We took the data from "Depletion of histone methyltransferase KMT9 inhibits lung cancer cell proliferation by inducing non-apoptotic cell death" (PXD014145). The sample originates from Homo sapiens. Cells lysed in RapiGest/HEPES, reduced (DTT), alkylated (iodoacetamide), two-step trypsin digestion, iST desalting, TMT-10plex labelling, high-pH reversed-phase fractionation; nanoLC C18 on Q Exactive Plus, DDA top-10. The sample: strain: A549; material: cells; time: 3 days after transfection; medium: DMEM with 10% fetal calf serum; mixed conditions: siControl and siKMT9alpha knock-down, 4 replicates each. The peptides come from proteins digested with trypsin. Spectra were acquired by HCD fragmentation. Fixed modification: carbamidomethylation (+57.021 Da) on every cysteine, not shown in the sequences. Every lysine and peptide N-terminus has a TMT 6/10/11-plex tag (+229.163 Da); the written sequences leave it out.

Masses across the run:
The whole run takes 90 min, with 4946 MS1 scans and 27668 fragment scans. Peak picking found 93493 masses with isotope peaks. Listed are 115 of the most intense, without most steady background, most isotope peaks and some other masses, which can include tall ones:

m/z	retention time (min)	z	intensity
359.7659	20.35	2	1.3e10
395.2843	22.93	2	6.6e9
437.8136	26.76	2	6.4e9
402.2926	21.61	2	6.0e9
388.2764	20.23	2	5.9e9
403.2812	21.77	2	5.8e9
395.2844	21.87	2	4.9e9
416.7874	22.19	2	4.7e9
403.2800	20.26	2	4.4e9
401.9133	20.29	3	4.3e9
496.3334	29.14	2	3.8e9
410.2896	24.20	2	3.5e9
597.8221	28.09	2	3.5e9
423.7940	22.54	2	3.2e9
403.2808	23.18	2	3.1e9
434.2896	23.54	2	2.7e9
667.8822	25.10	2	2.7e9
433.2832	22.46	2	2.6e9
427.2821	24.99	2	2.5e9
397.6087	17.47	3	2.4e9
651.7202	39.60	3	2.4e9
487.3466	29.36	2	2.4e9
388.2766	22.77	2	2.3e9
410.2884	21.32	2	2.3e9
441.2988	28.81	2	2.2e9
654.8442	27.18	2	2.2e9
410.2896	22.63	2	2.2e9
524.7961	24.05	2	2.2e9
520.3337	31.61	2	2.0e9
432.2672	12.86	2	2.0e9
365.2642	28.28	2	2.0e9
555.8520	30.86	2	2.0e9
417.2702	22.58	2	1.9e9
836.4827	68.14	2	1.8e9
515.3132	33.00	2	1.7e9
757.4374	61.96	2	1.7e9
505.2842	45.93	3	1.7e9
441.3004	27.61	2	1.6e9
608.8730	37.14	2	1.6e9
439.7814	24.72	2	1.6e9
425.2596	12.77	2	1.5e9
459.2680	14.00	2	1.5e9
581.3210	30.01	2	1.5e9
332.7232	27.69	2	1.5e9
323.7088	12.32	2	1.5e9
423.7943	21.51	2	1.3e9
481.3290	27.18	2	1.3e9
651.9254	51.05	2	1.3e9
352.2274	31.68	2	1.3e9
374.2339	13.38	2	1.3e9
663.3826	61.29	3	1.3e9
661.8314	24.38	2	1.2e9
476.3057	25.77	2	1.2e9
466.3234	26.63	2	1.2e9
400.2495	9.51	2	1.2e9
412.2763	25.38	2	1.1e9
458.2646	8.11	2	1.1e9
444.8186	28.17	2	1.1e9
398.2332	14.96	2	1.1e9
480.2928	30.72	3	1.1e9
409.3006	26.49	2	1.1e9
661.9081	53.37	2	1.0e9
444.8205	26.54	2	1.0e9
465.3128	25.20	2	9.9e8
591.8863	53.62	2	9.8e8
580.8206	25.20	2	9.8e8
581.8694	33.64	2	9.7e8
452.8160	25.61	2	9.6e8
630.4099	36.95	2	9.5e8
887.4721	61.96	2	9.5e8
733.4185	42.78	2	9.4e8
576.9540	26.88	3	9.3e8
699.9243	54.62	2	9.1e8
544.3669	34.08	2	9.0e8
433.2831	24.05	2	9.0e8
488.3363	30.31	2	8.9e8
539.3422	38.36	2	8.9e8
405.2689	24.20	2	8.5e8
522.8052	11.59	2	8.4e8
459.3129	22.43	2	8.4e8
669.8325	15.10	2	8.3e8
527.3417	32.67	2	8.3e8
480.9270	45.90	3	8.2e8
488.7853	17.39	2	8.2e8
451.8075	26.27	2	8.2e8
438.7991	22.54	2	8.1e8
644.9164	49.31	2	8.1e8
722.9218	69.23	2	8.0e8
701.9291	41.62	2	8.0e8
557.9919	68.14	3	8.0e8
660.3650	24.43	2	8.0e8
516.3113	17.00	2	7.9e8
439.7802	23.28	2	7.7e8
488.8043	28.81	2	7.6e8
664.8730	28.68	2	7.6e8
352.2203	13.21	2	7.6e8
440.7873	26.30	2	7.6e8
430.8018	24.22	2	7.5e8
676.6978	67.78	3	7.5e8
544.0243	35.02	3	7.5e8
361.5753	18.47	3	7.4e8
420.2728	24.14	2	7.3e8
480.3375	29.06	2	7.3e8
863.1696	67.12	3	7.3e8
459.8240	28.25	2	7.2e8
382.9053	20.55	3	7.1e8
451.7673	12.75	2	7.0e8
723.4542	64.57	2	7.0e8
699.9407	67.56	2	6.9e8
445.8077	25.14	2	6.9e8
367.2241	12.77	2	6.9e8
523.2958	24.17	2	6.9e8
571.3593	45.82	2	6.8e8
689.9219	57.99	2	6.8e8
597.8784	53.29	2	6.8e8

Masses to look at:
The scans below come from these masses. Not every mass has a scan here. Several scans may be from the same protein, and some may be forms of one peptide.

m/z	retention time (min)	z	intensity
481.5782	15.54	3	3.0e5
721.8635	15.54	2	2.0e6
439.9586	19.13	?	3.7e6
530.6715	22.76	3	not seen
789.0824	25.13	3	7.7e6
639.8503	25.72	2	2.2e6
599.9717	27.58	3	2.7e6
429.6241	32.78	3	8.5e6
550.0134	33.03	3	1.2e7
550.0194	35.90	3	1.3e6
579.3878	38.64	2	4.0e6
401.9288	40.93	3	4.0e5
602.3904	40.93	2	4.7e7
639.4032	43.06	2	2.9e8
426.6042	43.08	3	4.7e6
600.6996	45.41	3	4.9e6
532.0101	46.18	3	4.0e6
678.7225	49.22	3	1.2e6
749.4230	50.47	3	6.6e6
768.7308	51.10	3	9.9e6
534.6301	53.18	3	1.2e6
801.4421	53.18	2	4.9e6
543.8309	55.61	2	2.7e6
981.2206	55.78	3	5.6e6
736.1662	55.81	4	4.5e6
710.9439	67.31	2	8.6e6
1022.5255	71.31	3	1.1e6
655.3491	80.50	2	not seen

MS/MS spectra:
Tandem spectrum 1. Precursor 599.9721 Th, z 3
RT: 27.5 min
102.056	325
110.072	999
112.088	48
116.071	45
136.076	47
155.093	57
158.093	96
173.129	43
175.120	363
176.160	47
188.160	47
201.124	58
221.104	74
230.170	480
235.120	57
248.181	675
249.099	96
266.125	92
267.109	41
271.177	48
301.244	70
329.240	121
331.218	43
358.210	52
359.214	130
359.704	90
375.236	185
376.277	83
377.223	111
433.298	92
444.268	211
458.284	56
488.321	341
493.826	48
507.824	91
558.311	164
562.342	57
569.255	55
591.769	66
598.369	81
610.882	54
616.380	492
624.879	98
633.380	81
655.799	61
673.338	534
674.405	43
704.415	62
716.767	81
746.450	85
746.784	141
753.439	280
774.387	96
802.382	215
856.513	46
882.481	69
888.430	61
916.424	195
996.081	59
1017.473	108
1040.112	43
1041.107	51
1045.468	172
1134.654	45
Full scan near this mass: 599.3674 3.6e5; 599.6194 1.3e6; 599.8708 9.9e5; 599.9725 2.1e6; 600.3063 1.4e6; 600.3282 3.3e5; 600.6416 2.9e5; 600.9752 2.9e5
Best candidate: VDNDENEHQLSLR (99%)
From: Nucleophosmin (NPM1, P06748)
Fragment annotation: {"immonium E": 102.056, "immonium H": 110.072, "immonium R-NH3": 112.088, "y1-NH3": 158.093, "int LS-CO": 173.129, "y1": 175.120, "int LS": 201.124, "cleaved tag": 230.170, "int EH-H2O": 249.099, "int HQ": 266.125, "int EH": 267.109, "y2-NH3": 271.177, "a1": 301.244, "b1": 329.240, "y3-NH3": 358.210, "y3": 375.236, "y6++": 377.223, "b2": 444.268, "y4": 488.321, "b3": 558.311, "b8++": 591.769, "y5-H2O": 598.369, "y5": 616.380, "b9++": 655.799, "b4": 673.338, "y6": 753.439, "a5": 774.387, "b5": 802.382, "y7": 882.481, "a6": 888.430, "b6": 916.424, "a7": 1017.473, "b7": 1045.468}

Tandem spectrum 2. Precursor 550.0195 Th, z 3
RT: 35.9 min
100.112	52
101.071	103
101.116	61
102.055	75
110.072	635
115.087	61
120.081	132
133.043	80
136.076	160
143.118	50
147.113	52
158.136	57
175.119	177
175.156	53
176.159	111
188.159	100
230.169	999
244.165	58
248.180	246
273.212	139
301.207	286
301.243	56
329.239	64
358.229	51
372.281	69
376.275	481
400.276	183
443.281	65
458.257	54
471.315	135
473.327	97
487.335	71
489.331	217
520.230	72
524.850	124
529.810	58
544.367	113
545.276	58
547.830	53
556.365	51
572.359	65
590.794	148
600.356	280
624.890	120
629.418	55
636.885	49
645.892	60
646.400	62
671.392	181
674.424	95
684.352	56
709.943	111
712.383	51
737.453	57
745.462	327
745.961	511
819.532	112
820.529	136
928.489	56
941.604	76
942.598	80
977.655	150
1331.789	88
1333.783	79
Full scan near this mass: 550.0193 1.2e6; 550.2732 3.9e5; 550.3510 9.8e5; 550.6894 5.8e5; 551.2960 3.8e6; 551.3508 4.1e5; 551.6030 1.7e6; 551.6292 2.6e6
Best candidate: AVAEAPFKK (99%)
From: Structure-specific endonuclease subunit EME1 (EME1, Q96AY2)
Fragment annotation: {"immonium E": 102.055, "immonium F": 120.081, "cleaved tag": 230.169, "a1": 273.212, "b1": 301.207, "a2": 372.281, "y1": 376.275, "b2": 400.276, "b3": 471.315, "y4++": 489.331, "y5++": 524.850, "a4": 572.359, "b4": 600.356, "y7++": 624.890, "b8++": 636.885, "b5": 671.392, "y8++": 674.424, "y4": 977.655}

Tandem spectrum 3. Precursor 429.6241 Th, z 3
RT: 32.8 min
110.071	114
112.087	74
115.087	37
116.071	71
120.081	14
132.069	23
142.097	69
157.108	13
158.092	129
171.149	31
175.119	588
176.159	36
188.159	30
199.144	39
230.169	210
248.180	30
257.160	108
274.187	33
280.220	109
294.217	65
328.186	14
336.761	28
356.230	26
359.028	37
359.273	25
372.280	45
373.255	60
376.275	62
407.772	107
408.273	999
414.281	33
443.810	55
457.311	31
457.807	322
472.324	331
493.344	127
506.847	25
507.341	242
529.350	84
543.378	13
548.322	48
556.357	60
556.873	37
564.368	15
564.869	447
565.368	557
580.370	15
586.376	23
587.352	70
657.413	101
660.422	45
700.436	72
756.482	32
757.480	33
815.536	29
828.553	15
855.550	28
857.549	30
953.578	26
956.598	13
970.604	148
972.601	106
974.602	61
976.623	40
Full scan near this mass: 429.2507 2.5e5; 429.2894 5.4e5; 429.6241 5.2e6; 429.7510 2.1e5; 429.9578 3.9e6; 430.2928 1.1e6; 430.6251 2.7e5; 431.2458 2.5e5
Best candidate: KLDVVVR (99%)
From: Neurabin-2 (PPP1R9B, Q96SB3)
Fragment annotation: {"immonium R-NH3": 112.087, "y1-H2O": 157.108, "y1-NH3": 158.092, "int VV-CO": 171.149, "y1": 175.119, "int VV": 199.144, "cleaved tag": 230.169, "y2-NH3": 257.160, "y2": 274.187, "b1++": 294.217, "int LDV": 328.186, "y3-NH3": 356.230, "y3": 373.255, "b3++": 408.273, "b4++": 457.807, "y4": 472.324, "b5++": 507.341, "b6++": 556.873, "y5": 587.352, "y6": 700.436, "b3": 815.536}

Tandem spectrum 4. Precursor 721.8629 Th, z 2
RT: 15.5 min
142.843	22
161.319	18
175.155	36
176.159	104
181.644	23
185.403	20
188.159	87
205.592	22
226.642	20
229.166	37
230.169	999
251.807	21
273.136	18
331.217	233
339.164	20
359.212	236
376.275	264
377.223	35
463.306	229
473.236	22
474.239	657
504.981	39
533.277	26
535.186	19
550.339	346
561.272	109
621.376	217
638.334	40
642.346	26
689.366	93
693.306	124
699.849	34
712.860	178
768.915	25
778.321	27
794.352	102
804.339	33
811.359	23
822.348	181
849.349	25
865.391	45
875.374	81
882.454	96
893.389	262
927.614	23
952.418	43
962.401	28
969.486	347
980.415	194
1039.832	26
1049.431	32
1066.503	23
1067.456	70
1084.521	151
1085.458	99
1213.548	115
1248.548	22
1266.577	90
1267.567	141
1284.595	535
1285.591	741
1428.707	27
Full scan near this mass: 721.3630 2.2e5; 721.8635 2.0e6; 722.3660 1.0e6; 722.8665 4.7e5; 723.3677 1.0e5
Best candidate: EDSCTASSK (99%)
From: Macoilin (MACO1, Q8N5G2)
Fragment annotation: {"cleaved tag": 230.169, "a1": 331.217, "b1": 359.212, "y1": 376.275, "y2": 463.306, "b2": 474.239, "a3": 533.277, "y3": 550.339, "b3": 561.272, "y4": 621.376, "precursor-H2O++": 712.860, "a5": 794.352, "b5-H2O": 804.339, "b5": 822.348, "a6": 865.391, "b6-H2O": 875.374, "y6": 882.454, "b6": 893.389, "a7": 952.418, "b7-H2O": 962.401, "y7": 969.486, "b7": 980.415, "b8-H2O": 1049.431, "y8-H2O": 1066.503, "b8": 1067.456, "y8": 1084.521}

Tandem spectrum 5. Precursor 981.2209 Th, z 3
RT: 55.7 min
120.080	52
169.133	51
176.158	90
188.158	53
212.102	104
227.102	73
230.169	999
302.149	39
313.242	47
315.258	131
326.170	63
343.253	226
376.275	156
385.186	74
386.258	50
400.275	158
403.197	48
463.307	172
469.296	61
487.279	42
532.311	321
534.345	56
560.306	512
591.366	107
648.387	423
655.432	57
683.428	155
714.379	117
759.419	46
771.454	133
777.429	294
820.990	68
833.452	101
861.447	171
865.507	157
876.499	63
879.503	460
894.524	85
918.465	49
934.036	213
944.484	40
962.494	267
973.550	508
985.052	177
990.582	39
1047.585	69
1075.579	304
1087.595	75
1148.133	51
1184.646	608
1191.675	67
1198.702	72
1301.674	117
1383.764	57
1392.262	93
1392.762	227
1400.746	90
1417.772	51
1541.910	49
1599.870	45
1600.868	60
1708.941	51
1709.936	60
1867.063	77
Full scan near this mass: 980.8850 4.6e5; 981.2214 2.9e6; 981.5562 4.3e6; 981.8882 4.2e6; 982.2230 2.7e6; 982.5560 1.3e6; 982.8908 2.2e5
Best candidate: LGCPGFTLPEVKPNPVEGGASK (99%)
From: Glutamate--cysteine ligase catalytic subunit (GCLC, P48506)
Fragment annotation: {"immonium F": 120.080, "int PN": 212.102, "int PE": 227.102, "cleaved tag": 230.169, "int PGF": 302.149, "a1": 315.258, "int PEV": 326.170, "b1": 343.253, "y1": 376.275, "b2": 400.275, "int PGFT": 403.197, "y2": 463.307, "y8++": 487.279, "a3": 532.311, "y3": 534.345, "b3": 560.306, "y4": 591.366, "y5": 648.387, "int PEVK": 683.428, "b5": 714.379, "y6-H2O": 759.419, "y11++": 771.454, "y6": 777.429, "y12++": 820.990, "a6": 833.452, "b6": 861.447, "y7": 876.499, "b12++": 879.503, "int PEVKPN": 894.524, "y14++": 934.036, "b7-H2O": 944.484, "b7": 962.494, "y8": 973.550, "b14++": 985.052, "y15++": 990.582, "a8": 1047.585, "b8": 1075.579, "y9": 1087.595, "y10": 1184.646, "y19++": 1191.675, "b10": 1301.674, "b11": 1400.746, "y11": 1541.910, "y14": 1867.063}

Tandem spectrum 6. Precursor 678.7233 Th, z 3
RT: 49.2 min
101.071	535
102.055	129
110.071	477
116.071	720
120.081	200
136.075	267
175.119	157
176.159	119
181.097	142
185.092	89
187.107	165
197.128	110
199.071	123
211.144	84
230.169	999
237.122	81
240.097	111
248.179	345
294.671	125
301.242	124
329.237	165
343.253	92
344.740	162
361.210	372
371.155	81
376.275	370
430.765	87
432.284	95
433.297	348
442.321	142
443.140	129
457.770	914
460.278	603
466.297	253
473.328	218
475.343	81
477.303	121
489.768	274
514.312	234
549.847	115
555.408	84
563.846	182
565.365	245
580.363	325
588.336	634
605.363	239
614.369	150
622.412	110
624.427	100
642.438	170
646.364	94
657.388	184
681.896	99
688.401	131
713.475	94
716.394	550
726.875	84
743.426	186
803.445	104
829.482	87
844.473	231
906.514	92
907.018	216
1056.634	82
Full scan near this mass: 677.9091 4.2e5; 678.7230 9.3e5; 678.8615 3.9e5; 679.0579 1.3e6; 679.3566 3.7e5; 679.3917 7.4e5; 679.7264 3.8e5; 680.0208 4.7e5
Best candidate: EKM[+15.9949]DLVTYFGK (99%)
From: 2',3'-cyclic-nucleotide 3'-phosphodiesterase (CNP, P09543)
Fragment annotation: {"immonium E": 102.055, "immonium F": 120.081, "immonium Y": 136.075, "cleaved tag": 230.169, "y1": 376.275, "y2": 433.297, "b4++": 489.768, "y3": 580.363, "b7++": 646.364, "precursor-CH4SO+++": 657.388, "y4": 743.426, "y5": 844.473, "y7": 1056.634}

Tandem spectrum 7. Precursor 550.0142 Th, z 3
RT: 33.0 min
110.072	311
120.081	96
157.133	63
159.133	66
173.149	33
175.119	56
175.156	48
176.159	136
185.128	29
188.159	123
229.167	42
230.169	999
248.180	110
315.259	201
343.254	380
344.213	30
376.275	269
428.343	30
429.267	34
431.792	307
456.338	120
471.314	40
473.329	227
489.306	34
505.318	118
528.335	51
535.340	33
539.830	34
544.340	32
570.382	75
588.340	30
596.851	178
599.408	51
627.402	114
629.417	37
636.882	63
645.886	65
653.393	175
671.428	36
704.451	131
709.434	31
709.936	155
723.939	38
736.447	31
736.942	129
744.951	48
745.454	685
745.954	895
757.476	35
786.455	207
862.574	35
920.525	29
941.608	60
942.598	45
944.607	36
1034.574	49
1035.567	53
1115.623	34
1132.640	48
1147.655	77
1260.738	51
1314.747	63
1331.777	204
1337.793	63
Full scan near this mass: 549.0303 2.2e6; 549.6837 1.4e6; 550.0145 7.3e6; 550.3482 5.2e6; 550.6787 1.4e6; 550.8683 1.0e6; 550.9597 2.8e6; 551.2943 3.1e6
Best candidate: LINTDKEK (99%)
From: Protein transport protein Sec24C (SEC24C, P53992)
Fragment annotation: {"cleaved tag": 230.169, "a1": 315.259, "b1": 343.254, "y1": 376.275, "a2": 428.343, "y3++": 431.792, "b2": 456.338, "y4++": 489.306, "y2": 505.318, "y5++": 539.830, "precursor-NH3+++": 544.340, "b3": 570.382, "y6-NH3++": 588.340, "y6++": 596.851, "b7++": 636.882, "y7++": 653.393, "b4": 671.428, "b5": 786.455, "y3": 862.574}

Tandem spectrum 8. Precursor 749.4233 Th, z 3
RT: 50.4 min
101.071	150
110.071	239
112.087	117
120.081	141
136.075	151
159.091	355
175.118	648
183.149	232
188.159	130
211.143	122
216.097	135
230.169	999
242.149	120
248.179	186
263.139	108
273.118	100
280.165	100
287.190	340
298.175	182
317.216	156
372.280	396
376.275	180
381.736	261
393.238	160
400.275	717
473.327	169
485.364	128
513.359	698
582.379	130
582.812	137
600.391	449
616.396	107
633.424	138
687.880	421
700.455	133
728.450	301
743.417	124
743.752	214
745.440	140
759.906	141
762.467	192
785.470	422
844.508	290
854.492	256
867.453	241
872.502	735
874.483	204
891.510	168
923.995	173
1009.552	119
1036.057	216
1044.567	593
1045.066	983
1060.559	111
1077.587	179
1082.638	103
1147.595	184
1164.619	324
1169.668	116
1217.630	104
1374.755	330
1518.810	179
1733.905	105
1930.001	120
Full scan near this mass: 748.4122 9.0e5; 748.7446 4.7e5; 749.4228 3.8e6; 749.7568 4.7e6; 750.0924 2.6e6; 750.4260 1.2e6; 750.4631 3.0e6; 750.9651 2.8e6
Best candidate: GLLSQGSPLSWEETKR (99%)
From: Glutamate--cysteine ligase catalytic subunit (GCLC, P48506)
Fragment annotation: {"immonium Q": 101.071, "immonium R-NH3": 112.087, "immonium W": 159.091, "y1": 175.118, "int PL-CO": 183.149, "int PL": 211.143, "int SQ": 216.097, "cleaved tag": 230.169, "int SQG": 273.118, "int SPL-H2O": 280.165, "b1": 287.190, "int SPL": 298.175, "y3++": 317.216, "a2": 372.280, "y4++": 381.736, "b2": 400.275, "a3": 485.364, "b3": 513.359, "b4-H2O": 582.379, "y7++": 582.812, "b4": 600.391, "y3-NH3": 616.396, "y3": 633.424, "y9++": 687.880, "a5": 700.455, "b5": 728.450, "precursor-H2O+++": 743.417, "precursor-NH3+++": 743.752, "y4-NH3": 745.440, "y11++": 759.906, "y4": 762.467, "b6": 785.470, "a7": 844.508, "b7-H2O": 854.492, "y13++": 867.453, "b7": 872.502, "y5-NH3": 874.483, "y5": 891.510, "y14++": 923.995, "y6-NH3": 1060.559, "y6": 1077.587, "b9": 1082.638, "y7-NH3": 1147.595, "y7": 1164.619, "b10": 1169.668, "y9": 1374.755, "y11": 1518.810, "y13": 1733.905}

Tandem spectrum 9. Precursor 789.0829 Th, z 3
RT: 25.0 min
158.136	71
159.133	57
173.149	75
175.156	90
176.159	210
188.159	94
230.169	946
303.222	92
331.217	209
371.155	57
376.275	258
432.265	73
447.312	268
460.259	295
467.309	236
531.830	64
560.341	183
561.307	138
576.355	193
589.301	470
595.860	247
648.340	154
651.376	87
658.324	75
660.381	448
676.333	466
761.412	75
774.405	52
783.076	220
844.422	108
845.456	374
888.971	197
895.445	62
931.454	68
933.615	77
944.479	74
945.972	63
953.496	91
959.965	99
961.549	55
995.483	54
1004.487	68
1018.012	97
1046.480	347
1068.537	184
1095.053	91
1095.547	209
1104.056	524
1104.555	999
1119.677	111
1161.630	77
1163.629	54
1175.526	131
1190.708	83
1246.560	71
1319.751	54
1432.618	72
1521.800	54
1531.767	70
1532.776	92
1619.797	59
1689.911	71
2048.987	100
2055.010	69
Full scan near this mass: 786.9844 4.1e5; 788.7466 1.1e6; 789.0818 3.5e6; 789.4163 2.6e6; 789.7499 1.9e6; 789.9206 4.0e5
Best candidate: TEESPASDEAGEKEAK (99%)
From: Non-histone chromosomal protein HMG-14 (HMGN1, P05114)
Fragment annotation: {"cleaved tag": 230.169, "a1": 303.222, "b1": 331.217, "int PASD": 371.155, "y1": 376.275, "a2": 432.265, "y2": 447.312, "b2": 460.259, "y4++": 467.309, "y5++": 531.830, "y6++": 560.341, "a3": 561.307, "y3": 576.355, "b3": 589.301, "y7++": 595.860, "a4": 648.340, "y8-H2O++": 651.376, "b4-H2O": 658.324, "y8++": 660.381, "b4": 676.333, "y10++": 761.412, "precursor-H2O+++": 783.076, "b6": 844.422, "y12++": 845.456, "y13++": 888.971, "b13++": 895.445, "b7": 931.454, "y4": 933.615, "y14-H2O++": 944.479, "y14++": 953.496, "b14++": 959.965, "b15++": 995.483, "y15++": 1018.012, "b8": 1046.480, "y6": 1119.677, "b9": 1175.526, "y7": 1190.708, "b10": 1246.560, "y8": 1319.751, "b12": 1432.618, "y10": 1521.800, "y12": 1689.911}

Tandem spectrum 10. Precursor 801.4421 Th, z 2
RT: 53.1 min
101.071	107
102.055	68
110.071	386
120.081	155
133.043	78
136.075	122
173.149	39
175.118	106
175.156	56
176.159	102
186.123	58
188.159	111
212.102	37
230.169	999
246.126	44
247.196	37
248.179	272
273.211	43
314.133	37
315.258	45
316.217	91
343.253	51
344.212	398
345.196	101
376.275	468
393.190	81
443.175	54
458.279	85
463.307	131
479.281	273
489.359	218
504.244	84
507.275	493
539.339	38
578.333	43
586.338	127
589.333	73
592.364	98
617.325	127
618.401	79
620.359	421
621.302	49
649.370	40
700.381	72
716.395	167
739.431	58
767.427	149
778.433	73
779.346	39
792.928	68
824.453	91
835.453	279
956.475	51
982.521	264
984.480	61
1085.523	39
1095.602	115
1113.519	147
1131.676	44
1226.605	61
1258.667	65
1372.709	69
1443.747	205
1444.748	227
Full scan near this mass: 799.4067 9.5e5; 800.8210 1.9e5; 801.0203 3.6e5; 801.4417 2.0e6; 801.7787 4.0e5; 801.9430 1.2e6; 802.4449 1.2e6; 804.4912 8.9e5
Best candidate: NYLFGCELK (99%)
From: Nucleophosmin (NPM1, P06748)
Fragment annotation: {"immonium E": 102.055, "immonium F": 120.081, "immonium C(cam)": 133.043, "immonium Y": 136.075, "cleaved tag": 230.169, "a1": 316.217, "b1": 344.212, "y1": 376.275, "a2": 479.281, "y2": 489.359, "b2": 507.275, "a3": 592.364, "y3": 618.401, "b3": 620.359, "a4": 739.431, "b4": 767.427, "y4": 778.433, "precursor-NH3++": 792.928, "b5": 824.453, "y5": 835.453, "y6": 982.521, "b6": 984.480, "a7": 1085.523, "y7": 1095.602, "b7": 1113.519, "b8": 1226.605, "y8": 1258.667}

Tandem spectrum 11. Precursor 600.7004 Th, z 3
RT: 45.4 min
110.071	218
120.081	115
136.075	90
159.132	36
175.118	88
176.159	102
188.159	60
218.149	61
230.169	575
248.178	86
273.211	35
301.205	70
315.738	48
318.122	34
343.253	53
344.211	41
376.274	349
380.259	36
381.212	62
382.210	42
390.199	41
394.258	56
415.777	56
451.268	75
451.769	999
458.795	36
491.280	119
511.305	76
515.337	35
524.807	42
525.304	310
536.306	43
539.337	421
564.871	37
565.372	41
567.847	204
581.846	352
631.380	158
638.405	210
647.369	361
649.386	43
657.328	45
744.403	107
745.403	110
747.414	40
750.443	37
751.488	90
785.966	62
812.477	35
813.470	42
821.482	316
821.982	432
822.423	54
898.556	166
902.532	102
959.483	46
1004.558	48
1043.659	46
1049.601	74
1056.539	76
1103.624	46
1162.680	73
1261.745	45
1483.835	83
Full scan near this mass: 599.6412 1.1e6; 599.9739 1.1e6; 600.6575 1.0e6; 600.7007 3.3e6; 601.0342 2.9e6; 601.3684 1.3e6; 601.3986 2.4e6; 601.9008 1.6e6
Best candidate: AKEDFLVYK (99%)
From: Golgi integral membrane protein 4 (GOLIM4, O00461)
Fragment annotation: {"immonium F": 120.081, "immonium Y": 136.075, "cleaved tag": 230.169, "a1": 273.211, "b1": 301.205, "y1": 376.274, "b3++": 394.258, "b4++": 451.769, "b5++": 525.304, "y2": 539.337, "b6++": 581.846, "b7++": 631.380, "y3": 638.405, "y8++": 750.443, "y4": 751.488, "y5": 898.556, "b4": 902.532, "b5": 1049.601, "b6": 1162.680, "b7": 1261.745}

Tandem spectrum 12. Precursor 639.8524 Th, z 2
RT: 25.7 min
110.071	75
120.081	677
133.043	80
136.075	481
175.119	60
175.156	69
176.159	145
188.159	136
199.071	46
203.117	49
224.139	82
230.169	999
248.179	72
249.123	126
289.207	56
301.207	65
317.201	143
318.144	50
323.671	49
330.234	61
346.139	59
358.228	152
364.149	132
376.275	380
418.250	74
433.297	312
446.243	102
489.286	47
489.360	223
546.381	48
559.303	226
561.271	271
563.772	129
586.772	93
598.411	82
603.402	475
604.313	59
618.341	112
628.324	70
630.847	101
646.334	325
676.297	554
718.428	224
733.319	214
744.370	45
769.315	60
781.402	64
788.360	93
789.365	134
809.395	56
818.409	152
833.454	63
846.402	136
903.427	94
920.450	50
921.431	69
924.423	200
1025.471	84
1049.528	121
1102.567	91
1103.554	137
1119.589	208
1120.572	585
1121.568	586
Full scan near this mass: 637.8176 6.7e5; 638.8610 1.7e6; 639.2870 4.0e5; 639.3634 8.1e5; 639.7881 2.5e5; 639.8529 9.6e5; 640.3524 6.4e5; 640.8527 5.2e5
Best candidate: SEDDGIGK (99%)
From: Ubiquitin-conjugating enzyme E2 Q1 (UBE2Q1, Q7Z7E8)
Fragment annotation: {"cleaved tag": 230.169, "a1": 289.207, "b1": 317.201, "y1": 376.275, "a2": 418.250, "y2": 433.297, "b2": 446.243, "y3": 546.381, "b3": 561.271, "y4": 603.402, "precursor-H2O++": 630.847, "b4": 676.297, "y5": 718.428, "b5": 733.319, "a6": 818.409, "y6": 833.454, "b6": 846.402, "b7": 903.427}

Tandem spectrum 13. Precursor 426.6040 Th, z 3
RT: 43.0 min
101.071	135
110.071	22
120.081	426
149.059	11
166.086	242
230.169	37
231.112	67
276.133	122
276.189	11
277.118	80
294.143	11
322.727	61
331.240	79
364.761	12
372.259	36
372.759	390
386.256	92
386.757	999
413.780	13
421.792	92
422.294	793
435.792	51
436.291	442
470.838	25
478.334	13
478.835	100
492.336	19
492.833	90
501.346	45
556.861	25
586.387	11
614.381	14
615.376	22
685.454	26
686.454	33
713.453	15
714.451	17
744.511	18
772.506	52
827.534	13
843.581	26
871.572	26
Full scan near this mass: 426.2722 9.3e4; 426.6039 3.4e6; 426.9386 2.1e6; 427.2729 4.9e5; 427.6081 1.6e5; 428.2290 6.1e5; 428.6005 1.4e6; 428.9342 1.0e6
Best candidate: KGQVIQF (99%)
From: Large ribosomal subunit protein eL42 (RPL36A, P83881) (or a close relative)
Fragment annotation: {"immonium Q": 101.071, "immonium F": 120.081, "y1": 166.086, "cleaved tag": 230.169, "y2-H2O": 276.133, "y2-NH3": 277.118, "y2": 294.143, "b2++": 322.727, "b3++": 386.757, "b4++": 436.291, "b5++": 492.833, "b6++": 556.861, "a3": 744.511, "b3": 772.506, "a4": 843.581, "b4": 871.572}

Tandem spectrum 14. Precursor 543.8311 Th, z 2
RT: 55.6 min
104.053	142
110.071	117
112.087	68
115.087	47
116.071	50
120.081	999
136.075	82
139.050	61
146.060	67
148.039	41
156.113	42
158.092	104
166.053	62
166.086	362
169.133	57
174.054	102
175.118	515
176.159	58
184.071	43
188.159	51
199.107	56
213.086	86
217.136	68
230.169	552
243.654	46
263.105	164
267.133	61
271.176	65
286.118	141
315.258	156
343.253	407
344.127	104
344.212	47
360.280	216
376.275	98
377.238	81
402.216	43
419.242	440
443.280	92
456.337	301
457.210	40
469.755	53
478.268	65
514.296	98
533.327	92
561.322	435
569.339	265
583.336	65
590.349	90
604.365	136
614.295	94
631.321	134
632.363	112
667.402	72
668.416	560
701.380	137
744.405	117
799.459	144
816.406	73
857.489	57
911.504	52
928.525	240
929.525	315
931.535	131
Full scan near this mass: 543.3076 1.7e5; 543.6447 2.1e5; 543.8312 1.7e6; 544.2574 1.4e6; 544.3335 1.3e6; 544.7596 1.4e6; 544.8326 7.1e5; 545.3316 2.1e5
Best candidate: LLPDMLR (45%) / ILPDMLR (45%)
I/L variants: identical fragment masses.
From: TATA-binding protein-associated factor 172 (BTAF1, O14981) (or a close relative)
Fragment annotation (first sequence): {"immonium M": 104.053, "immonium R-NH3": 112.087, "y1-NH3": 158.092, "y1": 175.118, "cleaved tag": 230.169, "y2-NH3": 271.176, "a1": 315.258, "b1": 343.253, "int PDM": 344.127, "y3-NH3": 402.216, "y3": 419.242, "b2": 456.337, "int LPDM": 457.210, "y5-NH3": 614.295, "y5": 631.321, "b4": 668.416, "y6": 744.405, "b5": 799.459}

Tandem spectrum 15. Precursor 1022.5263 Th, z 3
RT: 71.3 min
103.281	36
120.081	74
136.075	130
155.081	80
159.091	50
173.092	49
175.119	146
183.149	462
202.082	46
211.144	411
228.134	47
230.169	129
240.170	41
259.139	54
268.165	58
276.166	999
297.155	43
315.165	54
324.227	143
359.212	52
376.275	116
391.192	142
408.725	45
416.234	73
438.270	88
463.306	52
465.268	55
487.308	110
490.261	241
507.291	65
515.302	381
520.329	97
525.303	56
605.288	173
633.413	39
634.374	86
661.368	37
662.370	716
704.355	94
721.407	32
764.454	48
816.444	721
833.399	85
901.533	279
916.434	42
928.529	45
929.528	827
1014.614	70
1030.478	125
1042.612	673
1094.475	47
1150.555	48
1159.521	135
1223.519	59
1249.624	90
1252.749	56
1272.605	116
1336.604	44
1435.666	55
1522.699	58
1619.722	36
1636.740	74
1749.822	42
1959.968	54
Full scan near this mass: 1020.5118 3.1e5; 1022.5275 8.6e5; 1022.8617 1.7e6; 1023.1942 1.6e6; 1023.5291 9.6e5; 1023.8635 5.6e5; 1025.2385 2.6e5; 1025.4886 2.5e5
Best candidate: EGVFPGLIPILNSYLENM[+15.9949]EVDVDTR (99%)
From: Glutamate--cysteine ligase catalytic subunit (GCLC, P48506)
Fragment annotation: {"immonium F": 120.081, "immonium Y": 136.075, "int PG": 155.081, "y1": 175.119, "int IP-CO": 183.149, "int NS": 202.082, "int IP": 211.144, "int LN": 228.134, "cleaved tag": 230.169, "y2-NH3": 259.139, "int PGL": 268.165, "y2": 276.166, "int LNS-H2O": 297.155, "int LNS": 315.165, "int LIP": 324.227, "b1": 359.212, "y3": 391.192, "b2": 416.234, "int PILN": 438.270, "a3": 487.308, "y4": 490.261, "b3": 515.302, "int PILNS": 525.303, "y5": 605.288, "a4": 634.374, "b4": 662.370, "y6": 704.355, "b6": 816.444, "y7": 833.399, "a7": 901.533, "y8-CH4SO": 916.434, "b7": 929.528, "a8": 1014.614, "y9-CH4SO": 1030.478, "b8": 1042.612, "y9": 1094.475, "y10-CH4SO": 1159.521, "y10": 1223.519, "b10": 1252.749, "y11-CH4SO": 1272.605, "y11": 1336.604, "y12-CH4SO": 1435.666, "y13-CH4SO": 1522.699, "y14-CH4SO": 1636.740, "y15-CH4SO": 1749.822, "y17-CH4SO": 1959.968}

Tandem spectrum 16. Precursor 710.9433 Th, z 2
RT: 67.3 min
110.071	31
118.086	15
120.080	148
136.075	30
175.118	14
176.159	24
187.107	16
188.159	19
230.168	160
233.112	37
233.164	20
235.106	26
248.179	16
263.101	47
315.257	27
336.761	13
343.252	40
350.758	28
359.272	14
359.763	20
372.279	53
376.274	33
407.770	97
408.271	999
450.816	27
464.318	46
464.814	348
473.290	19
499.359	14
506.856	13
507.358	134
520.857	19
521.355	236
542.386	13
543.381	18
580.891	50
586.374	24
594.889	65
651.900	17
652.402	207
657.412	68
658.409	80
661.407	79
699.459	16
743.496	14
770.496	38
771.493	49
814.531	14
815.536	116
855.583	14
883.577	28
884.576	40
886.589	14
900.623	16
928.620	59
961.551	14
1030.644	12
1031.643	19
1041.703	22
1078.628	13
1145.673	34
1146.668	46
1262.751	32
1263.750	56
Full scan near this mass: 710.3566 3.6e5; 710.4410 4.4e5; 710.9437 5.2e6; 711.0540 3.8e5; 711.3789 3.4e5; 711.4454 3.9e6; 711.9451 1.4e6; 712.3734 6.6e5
Best candidate: LKDIIFDV (99%)
From: RNA ligase 1 (RLIG1, Q8N999)
Fragment annotation: {"y1": 118.086, "immonium F": 120.080, "cleaved tag": 230.168, "y2": 233.112, "a1": 315.257, "b1": 343.252, "b4++": 464.814, "b5++": 521.355, "b6-NH3++": 586.374, "b6++": 594.889, "b7++": 652.402, "int KDII": 699.459, "b3": 815.536, "a4": 900.623, "b4": 928.620, "b5": 1041.703, "y7": 1078.628}

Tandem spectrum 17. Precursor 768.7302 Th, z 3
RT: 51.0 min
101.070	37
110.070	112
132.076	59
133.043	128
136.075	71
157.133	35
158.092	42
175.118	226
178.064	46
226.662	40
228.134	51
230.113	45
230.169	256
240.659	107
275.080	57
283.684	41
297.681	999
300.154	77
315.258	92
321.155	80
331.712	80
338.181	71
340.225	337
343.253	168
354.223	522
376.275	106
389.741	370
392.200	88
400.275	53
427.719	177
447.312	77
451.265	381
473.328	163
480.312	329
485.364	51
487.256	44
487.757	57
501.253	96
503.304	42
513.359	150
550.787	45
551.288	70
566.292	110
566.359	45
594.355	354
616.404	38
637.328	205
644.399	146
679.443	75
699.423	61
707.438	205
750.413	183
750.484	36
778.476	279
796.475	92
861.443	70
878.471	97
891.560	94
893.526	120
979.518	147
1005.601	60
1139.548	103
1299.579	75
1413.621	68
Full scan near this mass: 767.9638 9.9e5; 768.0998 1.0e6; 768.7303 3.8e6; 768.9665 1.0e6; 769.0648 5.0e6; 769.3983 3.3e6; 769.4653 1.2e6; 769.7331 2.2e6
Best candidate: IHNLALNCCTQLADLYR (99%)
From: Protein transport protein Sec24C (SEC24C, P53992)
Fragment annotation: {"immonium Q": 101.070, "immonium H": 110.070, "immonium C(cam)": 133.043, "immonium Y": 136.075, "y1-NH3": 158.092, "y1": 175.118, "int NL": 228.134, "int TQ": 230.113, "cleaved tag": 230.169, "b2++": 240.659, "int NC": 275.080, "b3++": 297.681, "int LAD": 300.154, "a1": 315.258, "y2-NH3": 321.155, "y2": 338.181, "b1": 343.253, "b4++": 354.223, "b5++": 389.741, "y3": 451.265, "b2": 480.312, "b7++": 503.304, "y4": 566.292, "a3": 566.359, "b3": 594.355, "y5": 637.328, "a4": 679.443, "b4": 707.438, "y6": 750.413, "a5": 750.484, "b5": 778.476, "y7-NH3": 861.443, "y7": 878.471, "b6": 891.560, "y8": 979.518, "b7": 1005.601, "y9": 1139.548, "y10": 1299.579, "y11": 1413.621}

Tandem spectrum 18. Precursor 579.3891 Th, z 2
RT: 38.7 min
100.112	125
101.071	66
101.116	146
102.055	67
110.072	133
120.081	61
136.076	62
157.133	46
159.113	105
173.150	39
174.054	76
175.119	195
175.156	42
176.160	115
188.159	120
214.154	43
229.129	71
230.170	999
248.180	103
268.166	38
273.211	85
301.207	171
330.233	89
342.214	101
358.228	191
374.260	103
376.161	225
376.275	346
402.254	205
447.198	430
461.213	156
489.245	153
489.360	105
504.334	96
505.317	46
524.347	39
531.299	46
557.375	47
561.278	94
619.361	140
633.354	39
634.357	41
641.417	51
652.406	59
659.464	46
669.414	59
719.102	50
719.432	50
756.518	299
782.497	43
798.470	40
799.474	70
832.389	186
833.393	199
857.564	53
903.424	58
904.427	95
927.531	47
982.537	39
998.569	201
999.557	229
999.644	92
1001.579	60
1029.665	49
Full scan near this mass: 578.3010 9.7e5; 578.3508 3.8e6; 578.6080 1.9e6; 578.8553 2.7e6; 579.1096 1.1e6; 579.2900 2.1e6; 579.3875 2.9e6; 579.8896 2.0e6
Best candidate: ATPGLLK (99%)
From: E1A-binding protein p400 (EP400, Q96L91)
Fragment annotation: {"cleaved tag": 230.170, "int PGL": 268.166, "a1": 273.211, "b1": 301.207, "y4++": 330.233, "a2": 374.260, "y1": 376.275, "b2": 402.254, "y2": 489.360, "a5": 641.417, "y4": 659.464, "b5": 669.414, "y5": 756.518, "b6": 782.497, "y6": 857.564}

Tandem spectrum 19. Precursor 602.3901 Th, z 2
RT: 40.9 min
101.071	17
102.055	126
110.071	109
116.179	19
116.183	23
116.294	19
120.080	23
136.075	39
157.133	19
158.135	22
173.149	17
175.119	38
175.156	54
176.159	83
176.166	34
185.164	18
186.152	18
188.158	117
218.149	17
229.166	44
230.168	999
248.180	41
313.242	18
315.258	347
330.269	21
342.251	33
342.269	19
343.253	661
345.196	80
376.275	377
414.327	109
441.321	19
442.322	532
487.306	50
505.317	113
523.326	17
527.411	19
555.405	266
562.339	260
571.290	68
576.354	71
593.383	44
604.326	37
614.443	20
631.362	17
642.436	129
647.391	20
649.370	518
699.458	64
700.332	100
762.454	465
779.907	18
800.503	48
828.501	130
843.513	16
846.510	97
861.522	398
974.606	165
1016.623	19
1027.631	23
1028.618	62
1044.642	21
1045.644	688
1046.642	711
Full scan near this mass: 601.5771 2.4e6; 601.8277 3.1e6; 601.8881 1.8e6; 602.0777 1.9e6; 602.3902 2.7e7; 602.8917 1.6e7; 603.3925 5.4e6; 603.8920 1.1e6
Best candidate: LVLSGEK (99%)
From: Glutamate--cysteine ligase catalytic subunit (GCLC, P48506) (or a close relative)
Fragment annotation: {"immonium E": 102.055, "cleaved tag": 230.168, "a1": 315.258, "b1": 343.253, "y1": 376.275, "a2": 414.327, "b2": 442.322, "y2-H2O": 487.306, "y2": 505.317, "a3": 527.411, "b3": 555.405, "y3": 562.339, "precursor-H2O++": 593.383, "a4": 614.443, "y4-H2O": 631.362, "b4": 642.436, "y4": 649.370, "b5": 699.458, "y5": 762.454, "a6": 800.503, "b6": 828.501, "y6-H2O": 843.513, "y6": 861.522}
Probably mixed in: DPEEIEKEEQAAAEK, charge 4, m/z 601.58; its peaks: b3 571.290, y3 576.354, y4 647.391, b4 700.332

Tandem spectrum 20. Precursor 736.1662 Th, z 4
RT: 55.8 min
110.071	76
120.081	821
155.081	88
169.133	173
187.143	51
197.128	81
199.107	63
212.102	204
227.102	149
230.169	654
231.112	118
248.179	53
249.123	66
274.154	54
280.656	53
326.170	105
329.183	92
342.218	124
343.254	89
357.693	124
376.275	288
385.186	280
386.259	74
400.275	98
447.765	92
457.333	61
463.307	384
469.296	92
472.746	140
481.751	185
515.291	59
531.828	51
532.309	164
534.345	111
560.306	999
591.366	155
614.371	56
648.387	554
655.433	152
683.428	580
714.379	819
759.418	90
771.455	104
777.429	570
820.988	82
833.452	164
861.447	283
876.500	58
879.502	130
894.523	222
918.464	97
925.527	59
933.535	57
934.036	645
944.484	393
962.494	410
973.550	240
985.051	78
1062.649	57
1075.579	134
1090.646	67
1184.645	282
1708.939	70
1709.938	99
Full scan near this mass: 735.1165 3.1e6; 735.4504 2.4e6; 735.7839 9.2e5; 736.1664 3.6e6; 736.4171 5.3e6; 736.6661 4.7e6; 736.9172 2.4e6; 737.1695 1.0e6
The same neutral mass as scan 5, at another charge and at about the same time. Shared peaks include scan 5's y5, y6, y7, y8, y10, y11++, y12++ and y14++.
Best candidate: LGCPGFTLPEVKPNPVEGGASK (99%)
From: Glutamate--cysteine ligase catalytic subunit (GCLC, P48506)
Fragment annotation: {"immonium F": 120.081, "int PG": 155.081, "int PV-CO": 169.133, "int PV": 197.128, "int PE-CO": 199.107, "int PN": 212.102, "int PE": 227.102, "cleaved tag": 230.169, "int FT-H2O": 231.112, "int FT": 249.123, "int PEV": 326.170, "b1": 343.254, "y1": 376.275, "b2": 400.275, "int VK": 457.333, "y2": 463.307, "a3": 532.309, "y3": 534.345, "b3": 560.306, "y4": 591.366, "y5": 648.387, "int PEVK": 683.428, "b5": 714.379, "y6-H2O": 759.418, "y11++": 771.455, "y6": 777.429, "y12++": 820.988, "a6": 833.452, "b6": 861.447, "y7": 876.500, "b12++": 879.502, "int PEVKPN": 894.523, "y14-NH3++": 925.527, "y14++": 934.036, "b7-H2O": 944.484, "b7": 962.494, "y8": 973.550, "b14++": 985.051, "b8": 1075.579, "y10": 1184.645}

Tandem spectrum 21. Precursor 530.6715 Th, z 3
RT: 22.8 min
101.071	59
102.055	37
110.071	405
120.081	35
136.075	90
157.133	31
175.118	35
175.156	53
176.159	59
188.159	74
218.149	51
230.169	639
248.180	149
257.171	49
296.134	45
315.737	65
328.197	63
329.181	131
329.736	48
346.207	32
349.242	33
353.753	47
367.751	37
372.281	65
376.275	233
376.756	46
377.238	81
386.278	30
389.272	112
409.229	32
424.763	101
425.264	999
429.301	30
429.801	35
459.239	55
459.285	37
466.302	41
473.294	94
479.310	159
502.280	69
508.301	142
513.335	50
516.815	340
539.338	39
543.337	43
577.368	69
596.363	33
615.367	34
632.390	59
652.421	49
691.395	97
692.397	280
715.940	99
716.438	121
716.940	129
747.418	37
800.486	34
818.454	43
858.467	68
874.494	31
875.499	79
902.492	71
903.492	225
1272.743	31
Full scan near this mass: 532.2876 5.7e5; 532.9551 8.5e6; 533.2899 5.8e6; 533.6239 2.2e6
Best candidate: KALADQQK as its M+1 isotope (90%)
From: E1A-binding protein p400 (EP400, Q96L91)
Fragment annotation: {"immonium Q": 101.071, "cleaved tag": 230.169, "b2++": 329.736, "y1": 376.275, "b3++": 386.278, "b5++": 479.310, "b6++": 543.337, "y3-NH3": 615.367, "y3": 632.390, "y4": 747.418, "y5": 818.454}

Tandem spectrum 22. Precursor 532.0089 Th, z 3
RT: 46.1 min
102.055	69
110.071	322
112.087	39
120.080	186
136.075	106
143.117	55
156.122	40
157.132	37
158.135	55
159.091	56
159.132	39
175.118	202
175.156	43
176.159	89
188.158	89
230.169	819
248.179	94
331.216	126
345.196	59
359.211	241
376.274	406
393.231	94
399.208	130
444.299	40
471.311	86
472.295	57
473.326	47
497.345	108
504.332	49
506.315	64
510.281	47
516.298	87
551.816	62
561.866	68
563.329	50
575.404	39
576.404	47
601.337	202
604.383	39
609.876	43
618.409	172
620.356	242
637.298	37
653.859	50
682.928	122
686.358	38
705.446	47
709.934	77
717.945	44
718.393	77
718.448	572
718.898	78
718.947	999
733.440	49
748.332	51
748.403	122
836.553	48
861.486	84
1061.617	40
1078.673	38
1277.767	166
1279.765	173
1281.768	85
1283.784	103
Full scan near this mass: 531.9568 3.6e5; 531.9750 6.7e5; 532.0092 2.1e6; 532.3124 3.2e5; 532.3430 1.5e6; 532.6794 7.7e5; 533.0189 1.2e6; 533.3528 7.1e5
Best candidate: ELEFLKK (65%) / EIEFLKK (35%)
I/L variants: identical fragment masses.
From: Neurabin-2 (PPP1R9B, Q96SB3) (or a close relative)
Fragment annotation (first sequence): {"immonium E": 102.055, "immonium F": 120.080, "cleaved tag": 230.169, "a1": 331.216, "b1": 359.211, "y1": 376.274, "a2": 444.299, "b2": 472.295, "y4++": 497.345, "y5++": 561.866, "b3": 601.337, "b6++": 609.876, "y6++": 618.409, "b4": 748.403, "b5": 861.486}

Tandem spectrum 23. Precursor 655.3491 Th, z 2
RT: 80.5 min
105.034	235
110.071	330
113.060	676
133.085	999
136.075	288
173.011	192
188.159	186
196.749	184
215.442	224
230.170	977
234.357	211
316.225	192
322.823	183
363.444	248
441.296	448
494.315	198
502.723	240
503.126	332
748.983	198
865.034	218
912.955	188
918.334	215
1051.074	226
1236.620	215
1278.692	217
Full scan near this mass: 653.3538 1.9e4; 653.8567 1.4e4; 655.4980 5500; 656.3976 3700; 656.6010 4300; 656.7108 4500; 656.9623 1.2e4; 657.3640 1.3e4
Best candidate: no confident match

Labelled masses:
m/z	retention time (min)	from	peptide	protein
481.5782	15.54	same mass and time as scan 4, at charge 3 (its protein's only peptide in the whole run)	EDSCTASSK	MACO1 (rests on one peptide)
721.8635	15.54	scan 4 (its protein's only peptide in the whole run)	EDSCTASSK	MACO1 (rests on one peptide)
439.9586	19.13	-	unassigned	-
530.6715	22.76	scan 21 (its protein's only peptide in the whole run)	KALADQQK as its M+1 isotope	EP400 (rests on one peptide)
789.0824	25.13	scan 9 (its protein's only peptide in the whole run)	TEESPASDEAGEKEAK	HMGN1 (rests on one peptide)
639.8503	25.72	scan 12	SEDDGIGK	UBE2Q1
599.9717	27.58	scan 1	VDNDENEHQLSLR	NPM1
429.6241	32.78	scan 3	KLDVVVR	PPP1R9B
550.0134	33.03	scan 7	LINTDKEK	SEC24C
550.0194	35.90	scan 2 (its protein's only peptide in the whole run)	AVAEAPFKK	EME1 (rests on one peptide)
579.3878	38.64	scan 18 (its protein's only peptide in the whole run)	ATPGLLK	EP400 (rests on one peptide)
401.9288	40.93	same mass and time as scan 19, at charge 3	LVLSGEK	GCLC (or a close relative)
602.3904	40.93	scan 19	LVLSGEK	GCLC (or a close relative)
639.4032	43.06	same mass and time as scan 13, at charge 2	KGQVIQF	RPL36A (or a close relative)
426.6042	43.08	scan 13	KGQVIQF	RPL36A (or a close relative)
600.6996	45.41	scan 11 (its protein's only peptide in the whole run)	AKEDFLVYK	GOLIM4 (rests on one peptide)
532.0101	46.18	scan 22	ELEFLKK (I or L uncertain)	PPP1R9B (or a close relative)
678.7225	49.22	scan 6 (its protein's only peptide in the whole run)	EKM[+15.9949]DLVTYFGK	CNP (rests on one peptide)
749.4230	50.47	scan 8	GLLSQGSPLSWEETKR	GCLC
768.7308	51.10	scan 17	IHNLALNCCTQLADLYR	SEC24C
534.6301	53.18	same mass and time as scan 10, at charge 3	NYLFGCELK	NPM1
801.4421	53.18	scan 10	NYLFGCELK	NPM1
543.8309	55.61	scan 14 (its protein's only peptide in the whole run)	LLPDMLR (I or L uncertain)	BTAF1 (or a close relative) (rests on one peptide)
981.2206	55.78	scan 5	LGCPGFTLPEVKPNPVEGGASK	GCLC
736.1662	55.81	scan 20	LGCPGFTLPEVKPNPVEGGASK	GCLC
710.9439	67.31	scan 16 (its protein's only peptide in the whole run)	LKDIIFDV	RLIG1 (rests on one peptide)
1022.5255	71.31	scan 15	EGVFPGLIPILNSYLENM[+15.9949]EVDVDTR	GCLC
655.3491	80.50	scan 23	unassigned	-

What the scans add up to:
- Scans 1 and 10: 2 peptides of Nucleophosmin (NPM1, P06748). These scans cover residues 16-24 and 33-45 of its 294 residues.
- Scans 3 and 22: 2 peptides of Neurabin-2 (PPP1R9B, Q96SB3). These scans cover residues 182-188 and 769-775 of its 817 residues. 1 of the peptides could also come from a close relative.
- Scans 5, 8, 15, 19 and 20: 4 peptides of Glutamate--cysteine ligase catalytic subunit (GCLC, P48506). These scans cover residues 2-17, 67-73, 150-171 and 528-552 of its 637 residues. 1 of the peptides could also come from a close relative.
- Scans 7 and 17: 2 peptides of Protein transport protein Sec24C (SEC24C, P53992). These scans cover residues 663-670 and 824-840 of its 1094 residues.
- Scans 18 and 21: 2 peptides of E1A-binding protein p400 (EP400, Q96L91). These scans cover residues 2321-2327 and 2527-2534 of its 3159 residues.